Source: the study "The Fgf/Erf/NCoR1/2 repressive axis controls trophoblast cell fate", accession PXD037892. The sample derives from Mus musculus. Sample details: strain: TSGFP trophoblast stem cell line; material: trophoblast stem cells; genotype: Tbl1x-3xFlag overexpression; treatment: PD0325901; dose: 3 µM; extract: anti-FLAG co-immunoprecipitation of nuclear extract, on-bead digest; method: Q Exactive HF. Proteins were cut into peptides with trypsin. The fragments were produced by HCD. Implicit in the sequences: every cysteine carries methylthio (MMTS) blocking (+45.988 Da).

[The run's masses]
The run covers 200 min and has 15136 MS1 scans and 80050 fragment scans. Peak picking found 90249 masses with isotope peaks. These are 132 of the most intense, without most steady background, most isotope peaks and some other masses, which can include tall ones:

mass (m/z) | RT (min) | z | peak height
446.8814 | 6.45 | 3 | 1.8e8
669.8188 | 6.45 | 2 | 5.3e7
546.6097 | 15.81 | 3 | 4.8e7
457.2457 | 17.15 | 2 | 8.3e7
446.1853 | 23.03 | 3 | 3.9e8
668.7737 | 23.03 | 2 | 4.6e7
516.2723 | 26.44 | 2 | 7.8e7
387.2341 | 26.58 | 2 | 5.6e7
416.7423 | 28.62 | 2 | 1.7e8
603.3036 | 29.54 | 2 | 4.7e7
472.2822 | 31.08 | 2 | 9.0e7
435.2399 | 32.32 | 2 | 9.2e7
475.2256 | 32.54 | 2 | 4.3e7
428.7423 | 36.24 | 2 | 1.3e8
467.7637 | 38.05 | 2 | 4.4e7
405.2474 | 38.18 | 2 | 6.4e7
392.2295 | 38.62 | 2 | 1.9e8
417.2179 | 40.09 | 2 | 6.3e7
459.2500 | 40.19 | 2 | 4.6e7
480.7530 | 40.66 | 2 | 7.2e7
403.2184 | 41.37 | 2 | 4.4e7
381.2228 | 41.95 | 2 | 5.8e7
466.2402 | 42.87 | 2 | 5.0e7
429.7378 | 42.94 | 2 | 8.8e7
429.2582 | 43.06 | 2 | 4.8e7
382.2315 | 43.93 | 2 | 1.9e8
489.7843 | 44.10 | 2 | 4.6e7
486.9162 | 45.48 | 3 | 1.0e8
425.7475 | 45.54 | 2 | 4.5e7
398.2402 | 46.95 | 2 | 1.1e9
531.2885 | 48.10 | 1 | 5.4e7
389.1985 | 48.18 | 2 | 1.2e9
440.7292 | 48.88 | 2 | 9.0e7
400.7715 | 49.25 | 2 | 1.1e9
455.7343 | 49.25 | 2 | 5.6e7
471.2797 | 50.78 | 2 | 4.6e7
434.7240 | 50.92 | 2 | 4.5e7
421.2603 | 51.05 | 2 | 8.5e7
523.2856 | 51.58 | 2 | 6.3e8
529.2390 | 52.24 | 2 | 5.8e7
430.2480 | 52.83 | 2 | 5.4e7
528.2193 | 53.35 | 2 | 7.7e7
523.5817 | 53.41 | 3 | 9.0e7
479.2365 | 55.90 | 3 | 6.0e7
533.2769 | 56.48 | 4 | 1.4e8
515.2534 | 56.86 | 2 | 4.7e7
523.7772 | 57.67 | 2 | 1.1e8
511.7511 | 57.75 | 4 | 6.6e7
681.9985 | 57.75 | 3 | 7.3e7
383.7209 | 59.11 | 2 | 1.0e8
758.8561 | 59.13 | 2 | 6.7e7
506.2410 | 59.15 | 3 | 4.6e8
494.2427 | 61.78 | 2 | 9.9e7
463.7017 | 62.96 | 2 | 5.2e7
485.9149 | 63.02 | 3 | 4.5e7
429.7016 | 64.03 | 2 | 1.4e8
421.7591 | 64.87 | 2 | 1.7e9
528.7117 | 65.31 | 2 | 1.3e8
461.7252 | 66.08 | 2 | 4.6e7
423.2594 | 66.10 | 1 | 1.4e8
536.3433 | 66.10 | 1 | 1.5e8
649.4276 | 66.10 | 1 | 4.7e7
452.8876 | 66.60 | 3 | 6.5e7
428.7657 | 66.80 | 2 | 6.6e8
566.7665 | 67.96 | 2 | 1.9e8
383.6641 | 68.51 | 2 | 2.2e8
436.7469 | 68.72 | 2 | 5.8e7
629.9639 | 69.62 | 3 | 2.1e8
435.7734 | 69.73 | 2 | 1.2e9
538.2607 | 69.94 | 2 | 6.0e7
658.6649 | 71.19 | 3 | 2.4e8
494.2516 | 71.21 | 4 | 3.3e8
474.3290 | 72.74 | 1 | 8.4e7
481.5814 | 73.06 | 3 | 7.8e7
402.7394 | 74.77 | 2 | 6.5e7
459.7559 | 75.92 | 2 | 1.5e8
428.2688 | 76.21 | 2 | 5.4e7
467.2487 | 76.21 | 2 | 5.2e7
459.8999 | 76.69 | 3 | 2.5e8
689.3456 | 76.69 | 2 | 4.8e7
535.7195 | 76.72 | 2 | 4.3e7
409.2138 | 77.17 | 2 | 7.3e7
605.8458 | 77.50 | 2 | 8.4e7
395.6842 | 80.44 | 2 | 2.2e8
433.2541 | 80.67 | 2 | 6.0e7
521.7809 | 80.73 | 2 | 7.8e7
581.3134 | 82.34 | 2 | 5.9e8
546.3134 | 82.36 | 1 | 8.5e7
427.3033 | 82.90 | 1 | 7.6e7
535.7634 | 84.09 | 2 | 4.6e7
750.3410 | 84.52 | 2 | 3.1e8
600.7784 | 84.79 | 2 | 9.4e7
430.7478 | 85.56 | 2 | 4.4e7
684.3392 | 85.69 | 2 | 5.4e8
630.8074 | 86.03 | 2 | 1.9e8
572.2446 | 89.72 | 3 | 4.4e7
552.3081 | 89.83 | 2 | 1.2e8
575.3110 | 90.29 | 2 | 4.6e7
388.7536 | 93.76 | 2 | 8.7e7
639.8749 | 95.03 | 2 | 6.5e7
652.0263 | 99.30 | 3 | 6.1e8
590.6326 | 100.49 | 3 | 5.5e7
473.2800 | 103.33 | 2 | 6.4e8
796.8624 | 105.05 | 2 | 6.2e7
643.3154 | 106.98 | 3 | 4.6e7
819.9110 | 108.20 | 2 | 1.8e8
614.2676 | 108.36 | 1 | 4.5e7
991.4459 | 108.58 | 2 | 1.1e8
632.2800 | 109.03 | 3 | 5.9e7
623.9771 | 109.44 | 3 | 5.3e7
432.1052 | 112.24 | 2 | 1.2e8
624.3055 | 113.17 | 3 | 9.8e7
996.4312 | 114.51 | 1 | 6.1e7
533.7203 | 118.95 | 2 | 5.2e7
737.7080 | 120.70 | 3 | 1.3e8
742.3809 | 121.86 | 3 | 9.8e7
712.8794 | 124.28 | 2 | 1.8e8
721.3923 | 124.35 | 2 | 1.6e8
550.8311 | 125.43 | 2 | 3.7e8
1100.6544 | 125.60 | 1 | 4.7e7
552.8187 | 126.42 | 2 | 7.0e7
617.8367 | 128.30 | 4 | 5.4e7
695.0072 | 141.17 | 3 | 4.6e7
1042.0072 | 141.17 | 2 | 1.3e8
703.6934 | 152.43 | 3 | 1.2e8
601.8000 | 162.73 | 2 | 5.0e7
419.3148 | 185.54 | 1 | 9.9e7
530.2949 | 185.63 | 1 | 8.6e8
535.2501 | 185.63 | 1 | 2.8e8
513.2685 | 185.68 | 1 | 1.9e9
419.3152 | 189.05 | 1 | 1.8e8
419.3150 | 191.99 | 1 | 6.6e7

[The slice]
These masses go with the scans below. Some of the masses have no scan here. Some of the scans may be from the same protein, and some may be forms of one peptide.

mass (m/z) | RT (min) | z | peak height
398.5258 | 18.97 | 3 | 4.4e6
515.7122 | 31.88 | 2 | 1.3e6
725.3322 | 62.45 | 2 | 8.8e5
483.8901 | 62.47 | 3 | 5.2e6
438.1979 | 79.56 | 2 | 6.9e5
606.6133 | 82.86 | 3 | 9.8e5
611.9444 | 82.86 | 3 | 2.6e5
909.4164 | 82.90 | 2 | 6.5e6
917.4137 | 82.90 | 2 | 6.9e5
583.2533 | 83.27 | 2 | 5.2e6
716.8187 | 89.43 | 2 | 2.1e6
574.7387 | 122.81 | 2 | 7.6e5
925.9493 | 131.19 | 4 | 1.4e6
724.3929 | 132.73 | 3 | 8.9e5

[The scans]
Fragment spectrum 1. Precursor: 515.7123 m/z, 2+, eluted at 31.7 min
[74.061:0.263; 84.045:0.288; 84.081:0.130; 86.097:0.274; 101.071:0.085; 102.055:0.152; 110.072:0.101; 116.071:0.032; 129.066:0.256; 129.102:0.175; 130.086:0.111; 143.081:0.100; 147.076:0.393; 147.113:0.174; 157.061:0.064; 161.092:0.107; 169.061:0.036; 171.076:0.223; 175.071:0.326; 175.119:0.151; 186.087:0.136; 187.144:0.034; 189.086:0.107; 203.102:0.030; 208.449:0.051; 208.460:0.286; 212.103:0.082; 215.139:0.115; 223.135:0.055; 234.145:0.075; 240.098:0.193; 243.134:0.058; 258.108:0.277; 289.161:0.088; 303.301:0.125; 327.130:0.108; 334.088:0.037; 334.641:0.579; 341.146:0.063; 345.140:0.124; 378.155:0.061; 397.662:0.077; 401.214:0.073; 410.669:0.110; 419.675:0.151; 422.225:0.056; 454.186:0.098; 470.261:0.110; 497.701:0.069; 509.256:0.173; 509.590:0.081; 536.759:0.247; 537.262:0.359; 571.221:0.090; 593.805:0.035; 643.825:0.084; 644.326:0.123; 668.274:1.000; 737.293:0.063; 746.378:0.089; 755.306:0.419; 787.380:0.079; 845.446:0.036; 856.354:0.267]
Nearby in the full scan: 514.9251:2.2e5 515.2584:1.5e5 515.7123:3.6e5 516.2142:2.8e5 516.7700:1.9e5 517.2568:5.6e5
Peptide call: SSTSPCSTSK
Match probability: 99%
From: Nuclear receptor corepressor 1 (Ncor1, Q60974)
Peak labels: 147.113 [y1], 234.145 [y2], 422.225 [y4], 571.221 [y5], 668.274 [y6], 334.641 [y6++], 755.306 [y7], 378.155 [y7++], 856.354 [y8], 175.071 [b2], 129.102 [y1-H2O], 130.086 [y1-NH3], 737.293 [y7-H2O], 419.675 [y8-H2O++], 157.061 [b2-H2O], 258.108 [b3-H2O], 345.140 [b4-H2O], 147.076 [a2], 161.092 [internal ST-CO], 171.076 [internal ST-H2O], 189.086 [internal ST], 334.088 [internal SPC], 74.061 [T immonium], 84.081 [K-NH3 immonium]

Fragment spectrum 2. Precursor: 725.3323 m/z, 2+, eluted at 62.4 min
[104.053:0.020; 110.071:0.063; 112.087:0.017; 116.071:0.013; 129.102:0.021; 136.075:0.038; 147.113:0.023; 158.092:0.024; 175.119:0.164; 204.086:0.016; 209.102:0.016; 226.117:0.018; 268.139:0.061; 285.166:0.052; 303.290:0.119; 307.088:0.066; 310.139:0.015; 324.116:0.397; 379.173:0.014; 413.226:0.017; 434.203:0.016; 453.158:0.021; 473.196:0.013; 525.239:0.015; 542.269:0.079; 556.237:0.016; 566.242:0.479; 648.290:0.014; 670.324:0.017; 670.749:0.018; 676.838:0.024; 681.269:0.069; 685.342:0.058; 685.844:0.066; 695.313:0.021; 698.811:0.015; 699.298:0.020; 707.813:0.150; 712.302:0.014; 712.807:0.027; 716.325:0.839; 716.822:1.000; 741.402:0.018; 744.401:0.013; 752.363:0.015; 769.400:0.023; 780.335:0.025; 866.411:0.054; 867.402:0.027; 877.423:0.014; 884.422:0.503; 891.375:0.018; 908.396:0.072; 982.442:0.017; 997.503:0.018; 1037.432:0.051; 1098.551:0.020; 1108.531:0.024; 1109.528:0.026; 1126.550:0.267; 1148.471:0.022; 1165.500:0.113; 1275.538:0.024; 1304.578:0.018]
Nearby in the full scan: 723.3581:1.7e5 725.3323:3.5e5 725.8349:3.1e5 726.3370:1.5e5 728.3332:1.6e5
Peptide call: QRQEQVDLECR
Match probability: 99%
From: Nuclear receptor corepressor 1 (Ncor1, Q60974)
Peak labels: 175.119 [y1], 324.116 [y2], 453.158 [y3], 566.242 [y4], 681.269 [y5], 780.335 [y6], 908.396 [y7], 1037.432 [y8], 1165.500 [y9], 285.166 [b2], 413.226 [b3], 542.269 [b4], 670.324 [b5], 769.400 [b6], 884.422 [b7], 997.503 [b8], 1126.550 [b9], 1275.538 [b10], 158.092 [y1-NH3], 307.088 [y2-NH3], 891.375 [y7-NH3], 1148.471 [y9-NH3], 1304.578 [y10-NH3], 268.139 [b2-NH3], 525.239 [b4-NH3], 752.363 [b6-NH3], 866.411 [b7-H2O], 867.402 [b7-NH3], 434.203 [b7-NH3++], 1108.531 [b9-H2O], 1109.528 [b9-NH3], 741.402 [a6], 1098.551 [a9], 716.325 [parent-H2O++], 716.822 [parent-NH3++], 112.087 [R-NH3 immonium]

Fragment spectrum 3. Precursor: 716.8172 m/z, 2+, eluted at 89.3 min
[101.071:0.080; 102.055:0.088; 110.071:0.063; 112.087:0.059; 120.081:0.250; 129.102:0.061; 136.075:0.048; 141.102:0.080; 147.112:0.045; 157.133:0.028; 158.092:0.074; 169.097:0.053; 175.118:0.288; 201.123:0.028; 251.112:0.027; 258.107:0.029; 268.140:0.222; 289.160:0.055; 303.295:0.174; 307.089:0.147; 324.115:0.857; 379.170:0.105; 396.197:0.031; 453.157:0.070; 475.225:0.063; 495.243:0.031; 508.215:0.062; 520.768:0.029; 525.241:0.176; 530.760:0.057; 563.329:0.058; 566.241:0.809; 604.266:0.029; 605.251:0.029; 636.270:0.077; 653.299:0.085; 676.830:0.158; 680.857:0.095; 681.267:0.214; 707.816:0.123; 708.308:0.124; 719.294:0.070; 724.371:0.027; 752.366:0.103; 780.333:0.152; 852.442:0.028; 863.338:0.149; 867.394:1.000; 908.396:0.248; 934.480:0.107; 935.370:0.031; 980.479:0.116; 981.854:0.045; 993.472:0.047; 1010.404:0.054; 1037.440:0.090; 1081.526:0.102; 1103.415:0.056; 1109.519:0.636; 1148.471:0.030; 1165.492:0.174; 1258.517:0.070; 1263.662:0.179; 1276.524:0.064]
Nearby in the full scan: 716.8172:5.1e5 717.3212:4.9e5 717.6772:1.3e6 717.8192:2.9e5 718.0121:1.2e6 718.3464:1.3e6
Compared with scan 2, the neutral mass is about 17.03 Da lighter. Recurring here: that scan's y2, y3, y4, y5, y6, y7, y8 and y9. Shifted by that mass: scan 2's b2 to 268.140, b3 to 396.197, b4 to 525.241, b5 to 653.299, b6 to 752.366.
Peptide call: [Gln->pyro-Glu]-QRQEQVDLECR
Match probability: 99%
From: Nuclear receptor corepressor 1 (Ncor1, Q60974)
Peak labels: 175.118 [y1], 324.115 [y2], 453.157 [y3], 566.241 [y4], 681.267 [y5], 780.333 [y6], 908.396 [y7], 1037.440 [y8], 1165.492 [y9], 268.140 [b2], 396.197 [b3], 525.241 [b4], 653.299 [b5], 752.366 [b6], 867.394 [b7], 980.479 [b8], 1109.519 [b9], 1258.517 [b10], 158.092 [y1-NH3], 307.089 [y2-NH3], 1148.471 [y9-NH3], 251.112 [b2-NH3], 379.170 [b3-NH3], 508.215 [b4-NH3], 636.270 [b5-NH3], 724.371 [a6], 1081.526 [a9], 707.816 [parent-H2O++], 708.308 [parent-NH3++], 258.107 [internal QE], 101.071 [Q immonium], 102.055 [E immonium], 112.087 [R-NH3 immonium]

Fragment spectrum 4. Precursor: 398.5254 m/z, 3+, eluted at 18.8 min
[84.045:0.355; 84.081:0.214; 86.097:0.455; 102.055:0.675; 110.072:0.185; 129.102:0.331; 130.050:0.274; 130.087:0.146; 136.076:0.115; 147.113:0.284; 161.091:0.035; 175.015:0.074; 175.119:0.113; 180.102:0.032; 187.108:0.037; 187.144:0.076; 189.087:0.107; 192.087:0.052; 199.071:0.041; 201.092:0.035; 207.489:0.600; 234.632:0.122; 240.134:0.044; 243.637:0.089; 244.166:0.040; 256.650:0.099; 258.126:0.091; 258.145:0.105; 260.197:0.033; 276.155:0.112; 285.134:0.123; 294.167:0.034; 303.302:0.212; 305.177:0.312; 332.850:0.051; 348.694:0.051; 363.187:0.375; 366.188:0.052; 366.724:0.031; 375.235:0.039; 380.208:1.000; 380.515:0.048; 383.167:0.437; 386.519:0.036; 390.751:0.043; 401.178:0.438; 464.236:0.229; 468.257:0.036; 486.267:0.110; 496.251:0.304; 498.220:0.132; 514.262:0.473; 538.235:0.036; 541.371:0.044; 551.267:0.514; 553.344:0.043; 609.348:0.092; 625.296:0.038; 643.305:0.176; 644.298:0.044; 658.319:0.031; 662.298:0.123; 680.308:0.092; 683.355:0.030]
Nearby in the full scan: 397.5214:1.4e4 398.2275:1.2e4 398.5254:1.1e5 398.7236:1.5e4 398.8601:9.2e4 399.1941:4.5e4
Peptide call: ERDLESTSEK
Match probability: 99%
From: Nuclear receptor corepressor 1 (Ncor1, Q60974)
Peak labels: 147.113 [y1], 276.155 [y2], 363.187 [y3], 464.236 [y4], 551.267 [y5], 680.308 [y6], 401.178 [b3], 201.092 [b3++], 514.262 [b4], 643.305 [b5], 129.102 [y1-H2O], 130.087 [y1-NH3], 258.145 [y2-H2O], 662.298 [y6-H2O], 383.167 [b3-H2O], 192.087 [b3-H2O++], 496.251 [b4-H2O], 625.296 [b5-H2O], 102.055 [a1], 486.267 [a4], 161.091 [internal ST-CO], 189.087 [internal ST], 84.045 [E-H2O immonium], 84.081 [K-NH3 immonium], 86.097 [L/I immonium]

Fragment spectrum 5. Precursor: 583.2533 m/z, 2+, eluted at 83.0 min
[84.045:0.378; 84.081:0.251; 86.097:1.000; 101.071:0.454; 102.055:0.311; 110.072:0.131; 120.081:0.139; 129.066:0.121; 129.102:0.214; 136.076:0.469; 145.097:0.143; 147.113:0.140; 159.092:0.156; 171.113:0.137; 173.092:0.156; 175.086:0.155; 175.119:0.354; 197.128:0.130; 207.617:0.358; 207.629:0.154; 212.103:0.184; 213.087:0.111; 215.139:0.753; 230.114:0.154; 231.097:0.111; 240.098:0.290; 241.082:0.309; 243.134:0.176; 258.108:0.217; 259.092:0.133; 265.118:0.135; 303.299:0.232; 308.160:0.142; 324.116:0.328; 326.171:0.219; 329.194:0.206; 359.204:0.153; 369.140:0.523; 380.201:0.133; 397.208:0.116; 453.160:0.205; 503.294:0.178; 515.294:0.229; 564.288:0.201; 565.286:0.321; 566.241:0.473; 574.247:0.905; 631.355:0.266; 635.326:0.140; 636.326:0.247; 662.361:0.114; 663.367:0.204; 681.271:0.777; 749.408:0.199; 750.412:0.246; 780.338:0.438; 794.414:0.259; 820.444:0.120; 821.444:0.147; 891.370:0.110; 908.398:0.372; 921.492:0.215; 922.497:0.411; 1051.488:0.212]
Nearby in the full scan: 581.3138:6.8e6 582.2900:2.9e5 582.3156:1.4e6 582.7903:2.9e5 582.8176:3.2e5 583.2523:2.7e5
Compared with scan 2, the neutral mass is about 284.16 Da lighter. Recurring here: that scan's y1, y2, y3, y4, y5, y6 and y7. Moved by the same mass: scan 2's b4 to 258.108 (b2 here).
Peptide call: QEQVDLECR
Match probability: 99%
From: Nuclear receptor corepressor 1 (Ncor1, Q60974)
Peak labels: 175.119 [y1], 324.116 [y2], 453.160 [y3], 566.241 [y4], 681.271 [y5], 780.338 [y6], 908.398 [y7], 258.108 [b2], 891.370 [y7-NH3], 240.098 [b2-H2O], 241.082 [b2-NH3], 369.140 [b3-NH3], 101.071 [a1], 230.114 [a2], 574.247 [parent-H2O++], 215.139 [internal LE-CO], 243.134 [internal LE], 84.045 [E-H2O immonium], 86.097 [L/I immonium], 102.055 [E immonium]

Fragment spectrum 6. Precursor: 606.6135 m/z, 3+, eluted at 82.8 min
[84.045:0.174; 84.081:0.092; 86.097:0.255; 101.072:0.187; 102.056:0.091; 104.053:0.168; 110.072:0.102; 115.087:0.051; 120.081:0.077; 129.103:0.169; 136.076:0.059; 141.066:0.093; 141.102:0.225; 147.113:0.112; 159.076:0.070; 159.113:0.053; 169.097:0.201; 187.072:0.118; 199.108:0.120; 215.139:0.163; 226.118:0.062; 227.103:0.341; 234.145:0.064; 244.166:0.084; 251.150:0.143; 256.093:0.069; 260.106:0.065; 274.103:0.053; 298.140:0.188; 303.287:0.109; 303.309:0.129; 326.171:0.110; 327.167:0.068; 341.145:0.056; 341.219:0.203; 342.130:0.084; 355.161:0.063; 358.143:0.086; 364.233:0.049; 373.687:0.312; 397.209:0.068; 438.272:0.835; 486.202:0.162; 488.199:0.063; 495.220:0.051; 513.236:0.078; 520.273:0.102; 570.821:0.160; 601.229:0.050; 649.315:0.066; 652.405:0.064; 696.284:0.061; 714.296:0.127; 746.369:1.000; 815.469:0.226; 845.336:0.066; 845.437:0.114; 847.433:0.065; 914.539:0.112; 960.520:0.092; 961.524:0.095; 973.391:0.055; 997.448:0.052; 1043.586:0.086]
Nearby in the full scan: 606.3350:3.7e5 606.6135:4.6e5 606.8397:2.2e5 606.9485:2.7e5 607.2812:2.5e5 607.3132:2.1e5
Peptide call: ADSVDPEMQVPENTASK
Match probability: 99%
From: Nuclear receptor corepressor 1 (Ncor1, Q60974)
Peak labels: 147.113 [y1], 234.145 [y2], 520.273 [y5], 649.315 [y6], 746.369 [y7], 373.687 [y7++], 845.437 [y8], 187.072 [b2], 274.103 [b3], 488.199 [b5], 714.296 [b7], 845.336 [b8], 973.391 [b9], 129.103 [y1-H2O], 256.093 [b3-H2O], 355.161 [b4-H2O], 696.284 [b7-H2O], 159.076 [a2], 326.171 [internal VPE], 341.145 [internal PEN], 342.130 [internal DPE], 358.143 [internal PEM], 486.202 [internal PEMQ], 84.045 [E-H2O immonium], 84.081 [K-NH3 immonium], 101.072 [Q immonium], 102.056 [E immonium], 104.053 [M immonium]

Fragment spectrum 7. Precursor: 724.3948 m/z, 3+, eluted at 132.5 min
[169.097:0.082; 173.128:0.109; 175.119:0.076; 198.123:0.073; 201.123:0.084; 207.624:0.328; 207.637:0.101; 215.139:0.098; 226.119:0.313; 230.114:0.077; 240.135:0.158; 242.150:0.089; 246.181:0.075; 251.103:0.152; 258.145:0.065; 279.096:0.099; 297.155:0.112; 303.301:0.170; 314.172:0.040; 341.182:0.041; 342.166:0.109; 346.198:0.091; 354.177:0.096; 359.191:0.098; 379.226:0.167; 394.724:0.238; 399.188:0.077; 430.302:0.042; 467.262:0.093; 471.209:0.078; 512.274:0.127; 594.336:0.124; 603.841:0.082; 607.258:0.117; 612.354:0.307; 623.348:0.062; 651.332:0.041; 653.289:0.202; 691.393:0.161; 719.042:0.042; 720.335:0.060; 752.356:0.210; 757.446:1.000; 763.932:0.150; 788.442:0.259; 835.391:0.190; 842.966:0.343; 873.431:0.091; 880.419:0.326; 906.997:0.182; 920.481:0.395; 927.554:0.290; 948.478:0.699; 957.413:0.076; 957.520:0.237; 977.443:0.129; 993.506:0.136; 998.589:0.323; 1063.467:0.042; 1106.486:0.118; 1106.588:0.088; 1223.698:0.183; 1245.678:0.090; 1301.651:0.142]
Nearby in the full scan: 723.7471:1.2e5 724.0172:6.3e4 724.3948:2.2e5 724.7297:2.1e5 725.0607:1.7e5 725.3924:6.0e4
Peptide call: unidentified

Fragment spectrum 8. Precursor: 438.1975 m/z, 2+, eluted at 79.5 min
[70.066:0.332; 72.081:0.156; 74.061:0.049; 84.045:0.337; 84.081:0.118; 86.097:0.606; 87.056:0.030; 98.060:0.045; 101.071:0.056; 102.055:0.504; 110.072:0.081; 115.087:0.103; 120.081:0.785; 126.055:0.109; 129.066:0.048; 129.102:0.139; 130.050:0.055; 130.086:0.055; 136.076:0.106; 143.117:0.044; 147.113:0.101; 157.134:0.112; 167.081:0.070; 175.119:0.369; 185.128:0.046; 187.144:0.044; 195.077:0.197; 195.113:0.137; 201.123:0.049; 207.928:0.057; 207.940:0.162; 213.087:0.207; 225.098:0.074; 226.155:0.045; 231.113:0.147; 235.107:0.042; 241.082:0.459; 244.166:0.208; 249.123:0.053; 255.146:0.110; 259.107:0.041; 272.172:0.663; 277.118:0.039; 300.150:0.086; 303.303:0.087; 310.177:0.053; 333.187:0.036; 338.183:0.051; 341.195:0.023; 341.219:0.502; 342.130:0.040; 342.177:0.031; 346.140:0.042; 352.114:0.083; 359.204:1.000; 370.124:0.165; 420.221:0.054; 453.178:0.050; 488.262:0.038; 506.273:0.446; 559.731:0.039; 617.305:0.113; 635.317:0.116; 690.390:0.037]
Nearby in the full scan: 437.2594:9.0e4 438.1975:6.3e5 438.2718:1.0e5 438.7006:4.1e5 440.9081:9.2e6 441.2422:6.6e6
Peptide call: [Gln->pyro-Glu]-QEEFSPR
Match probability: 99%
From: Nuclear receptor corepressor 1 (Ncor1, Q60974)
Peak labels: 175.119 [y1], 272.172 [y2], 359.204 [y3], 506.273 [y4], 635.317 [y5], 241.082 [b2], 370.124 [b3], 255.146 [y2-NH3], 341.195 [y3-H2O], 342.177 [y3-NH3], 488.262 [y4-H2O], 617.305 [y5-H2O], 352.114 [b3-H2O], 84.045 [a1], 213.087 [a2], 342.130 [a3], 235.107 [internal FS], 249.123 [internal EF-CO], 259.107 [internal EF-H2O], 277.118 [internal EF], 70.066 [P immonium], 101.071 [Q immonium], 102.055 [E immonium], 120.081 [F immonium]

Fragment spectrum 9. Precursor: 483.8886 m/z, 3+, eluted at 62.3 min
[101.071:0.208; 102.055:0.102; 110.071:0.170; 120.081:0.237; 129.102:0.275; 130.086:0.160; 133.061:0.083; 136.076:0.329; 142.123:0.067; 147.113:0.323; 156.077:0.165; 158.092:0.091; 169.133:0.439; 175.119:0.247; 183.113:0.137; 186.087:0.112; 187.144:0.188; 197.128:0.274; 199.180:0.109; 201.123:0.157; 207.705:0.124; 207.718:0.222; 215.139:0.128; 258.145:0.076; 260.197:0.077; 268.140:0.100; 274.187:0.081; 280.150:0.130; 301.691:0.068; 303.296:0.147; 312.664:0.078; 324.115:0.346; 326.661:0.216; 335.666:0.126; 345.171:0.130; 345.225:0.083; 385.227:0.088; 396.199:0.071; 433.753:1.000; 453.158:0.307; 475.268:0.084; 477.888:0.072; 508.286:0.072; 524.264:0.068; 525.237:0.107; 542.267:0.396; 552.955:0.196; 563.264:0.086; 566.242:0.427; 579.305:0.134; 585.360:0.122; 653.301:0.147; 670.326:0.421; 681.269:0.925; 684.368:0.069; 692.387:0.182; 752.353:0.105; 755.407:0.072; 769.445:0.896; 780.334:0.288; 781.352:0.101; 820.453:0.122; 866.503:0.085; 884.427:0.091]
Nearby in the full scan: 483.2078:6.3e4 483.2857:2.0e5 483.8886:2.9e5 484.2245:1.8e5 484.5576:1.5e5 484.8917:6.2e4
Same neutral mass as scan 2, in a different charge state and at about the same time. The peaks in common include that scan's b5, b7, y1, y2, y3, y4, y5 and y6.
Peptide call: QRQEQVDLECR
Match probability: 99%
From: Nuclear receptor corepressor 1 (Ncor1, Q60974)
Peak labels: 175.119 [y1], 324.115 [y2], 453.158 [y3], 566.242 [y4], 681.269 [y5], 780.334 [y6], 542.267 [b4], 670.326 [b5], 335.666 [b5++], 884.427 [b7], 158.092 [y1-NH3], 268.140 [b2-NH3], 396.199 [b3-NH3], 525.237 [b4-NH3], 653.301 [b5-NH3], 326.661 [b5-H2O++], 101.071 [a1], 385.227 [a3], 477.888 [parent-H2O+++], 102.055 [E immonium]

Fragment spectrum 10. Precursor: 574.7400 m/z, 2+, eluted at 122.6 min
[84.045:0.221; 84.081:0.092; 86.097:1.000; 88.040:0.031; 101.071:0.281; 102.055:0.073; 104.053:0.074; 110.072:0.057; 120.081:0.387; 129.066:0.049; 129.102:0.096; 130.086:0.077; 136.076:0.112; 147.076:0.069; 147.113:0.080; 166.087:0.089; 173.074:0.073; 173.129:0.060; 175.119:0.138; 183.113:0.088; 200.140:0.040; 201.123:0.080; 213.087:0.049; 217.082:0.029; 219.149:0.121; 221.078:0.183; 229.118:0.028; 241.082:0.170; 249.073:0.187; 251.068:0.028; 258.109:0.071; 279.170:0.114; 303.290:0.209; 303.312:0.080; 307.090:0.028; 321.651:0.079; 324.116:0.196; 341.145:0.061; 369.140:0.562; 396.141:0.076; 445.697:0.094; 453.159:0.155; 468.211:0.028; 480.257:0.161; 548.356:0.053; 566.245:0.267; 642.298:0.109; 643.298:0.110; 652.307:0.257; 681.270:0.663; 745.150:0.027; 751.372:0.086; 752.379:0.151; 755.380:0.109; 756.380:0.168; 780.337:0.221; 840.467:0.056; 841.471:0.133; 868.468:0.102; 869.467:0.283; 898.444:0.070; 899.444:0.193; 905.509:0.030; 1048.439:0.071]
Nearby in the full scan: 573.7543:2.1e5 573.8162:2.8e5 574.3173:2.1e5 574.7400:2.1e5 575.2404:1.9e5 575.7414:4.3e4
Relative to scan 5, this peptide measures about 17.03 Da lighter. The peaks in common include scan 5's y1, y2, y3, y4, y5 and y6. Moved by the same mass: scan 5's b2 to 241.082.
Peptide call: [Gln->pyro-Glu]-QEQVDLECR
Match probability: 99%
From: Nuclear receptor corepressor 1 (Ncor1, Q60974)
Peak labels: 175.119 [y1], 324.116 [y2], 453.159 [y3], 566.245 [y4], 681.270 [y5], 780.337 [y6], 241.082 [b2], 369.140 [b3], 468.211 [b4], 307.090 [y2-NH3], 445.697 [y7-H2O++], 84.045 [a1], 213.087 [a2], 341.145 [a3], 201.123 [internal DL-CO], 229.118 [internal DL], 258.109 [internal EQ], 86.097 [L/I immonium], 88.040 [D immonium], 101.071 [Q immonium], 102.055 [E immonium]

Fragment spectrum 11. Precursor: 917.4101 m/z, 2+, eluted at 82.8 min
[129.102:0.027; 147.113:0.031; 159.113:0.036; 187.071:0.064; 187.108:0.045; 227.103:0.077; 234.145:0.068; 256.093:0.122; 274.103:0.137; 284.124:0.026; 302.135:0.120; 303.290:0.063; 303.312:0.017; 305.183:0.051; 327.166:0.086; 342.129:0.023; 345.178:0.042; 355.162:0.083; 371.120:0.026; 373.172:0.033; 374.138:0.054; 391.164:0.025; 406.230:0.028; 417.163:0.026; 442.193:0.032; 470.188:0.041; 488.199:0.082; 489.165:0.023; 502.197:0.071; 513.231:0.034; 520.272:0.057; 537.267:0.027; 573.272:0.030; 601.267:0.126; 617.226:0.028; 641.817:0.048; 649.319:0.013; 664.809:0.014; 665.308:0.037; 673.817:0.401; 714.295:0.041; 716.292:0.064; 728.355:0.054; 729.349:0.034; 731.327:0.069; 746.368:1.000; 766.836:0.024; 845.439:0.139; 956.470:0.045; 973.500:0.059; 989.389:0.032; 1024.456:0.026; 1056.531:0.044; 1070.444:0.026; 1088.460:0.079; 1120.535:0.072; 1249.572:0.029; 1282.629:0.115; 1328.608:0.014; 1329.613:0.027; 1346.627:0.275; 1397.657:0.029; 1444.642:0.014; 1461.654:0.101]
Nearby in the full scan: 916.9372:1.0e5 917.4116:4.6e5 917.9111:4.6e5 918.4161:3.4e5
Relative to scan 6, this peptide measures about 15.99 Da heavier. Recurring here: scan 6's b5, b7, y1, y2, y5, y6, y7 and y8. Moved by the same mass: that scan's b9 to 989.389.
Peptide call: ADSVDPEM[Oxidation]QVPENTASK
Match probability: 99%
From: Nuclear receptor corepressor 1 (Ncor1, Q60974)
Peak labels: 147.113 [y1], 234.145 [y2], 305.183 [y3], 406.230 [y4], 520.272 [y5], 649.319 [y6], 746.368 [y7], 845.439 [y8], 973.500 [y9], 1120.535 [y10], 1249.572 [y11], 1346.627 [y12], 673.817 [y12++], 1461.654 [y13], 731.327 [y13++], 187.071 [b2], 274.103 [b3], 373.172 [b4], 488.199 [b5], 714.295 [b7], 989.389 [b9], 1088.460 [b10], 129.102 [y1-H2O], 728.355 [y7-H2O], 729.349 [y7-NH3], 956.470 [y9-NH3], 1056.531 [y10-CH4SO], 1282.629 [y12-CH4SO], 1328.608 [y12-H2O], 641.817 [y12-CH4SO++], 664.809 [y12-H2O++], 665.308 [y12-NH3++], 1397.657 [y13-CH4SO], 256.093 [b3-H2O], 355.162 [b4-H2O], 470.188 [b5-H2O], 1024.456 [b10-CH4SO], 1070.444 [b10-H2O], 345.178 [a4], 159.113 [internal SV-CO], 187.108 [internal SV], 227.103 [internal PE], 284.124 [internal DSV-H2O], 302.135 [internal DSV], 342.129 [internal DPE], 374.138 [internal PEM[Oxidation]], 417.163 [internal DSVD], 442.193 [internal PENT], 489.165 [internal DPEM[Oxidation]], 502.197 [internal PEM[Oxidation]Q], 513.231 [internal PENTA], 601.267 [internal PEM[Oxidation]QV]

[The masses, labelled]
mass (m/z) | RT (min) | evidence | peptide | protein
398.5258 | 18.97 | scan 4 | ERDLESTSEK | Ncor1
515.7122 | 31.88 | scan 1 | SSTSPCSTSK | Ncor1
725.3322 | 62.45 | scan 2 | QRQEQVDLECR | Ncor1
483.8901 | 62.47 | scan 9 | QRQEQVDLECR | Ncor1
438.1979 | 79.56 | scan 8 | [Gln->pyro-Glu]-QEEFSPR | Ncor1
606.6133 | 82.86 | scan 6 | ADSVDPEMQVPENTASK | Ncor1
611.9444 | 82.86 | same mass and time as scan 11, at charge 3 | ADSVDPEM[Oxidation]QVPENTASK | Ncor1
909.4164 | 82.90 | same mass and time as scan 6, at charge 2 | ADSVDPEMQVPENTASK | Ncor1
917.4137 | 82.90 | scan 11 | ADSVDPEM[Oxidation]QVPENTASK | Ncor1
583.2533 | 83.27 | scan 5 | QEQVDLECR | Ncor1
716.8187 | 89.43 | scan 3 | [Gln->pyro-Glu]-QRQEQVDLECR | Ncor1
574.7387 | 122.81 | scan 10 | [Gln->pyro-Glu]-QEQVDLECR | Ncor1
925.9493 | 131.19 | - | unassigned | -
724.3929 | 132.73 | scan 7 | unassigned | -

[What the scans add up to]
- Scans 1, 2, 3, 4, 5, 6, 8, 9, 10 and 11: 6 peptides of Nuclear receptor corepressor 1 (Ncor1, Q60974). These scans cover residues 834-850, 857-866, 990-1010 and 1118-1124 of its 2453 residues.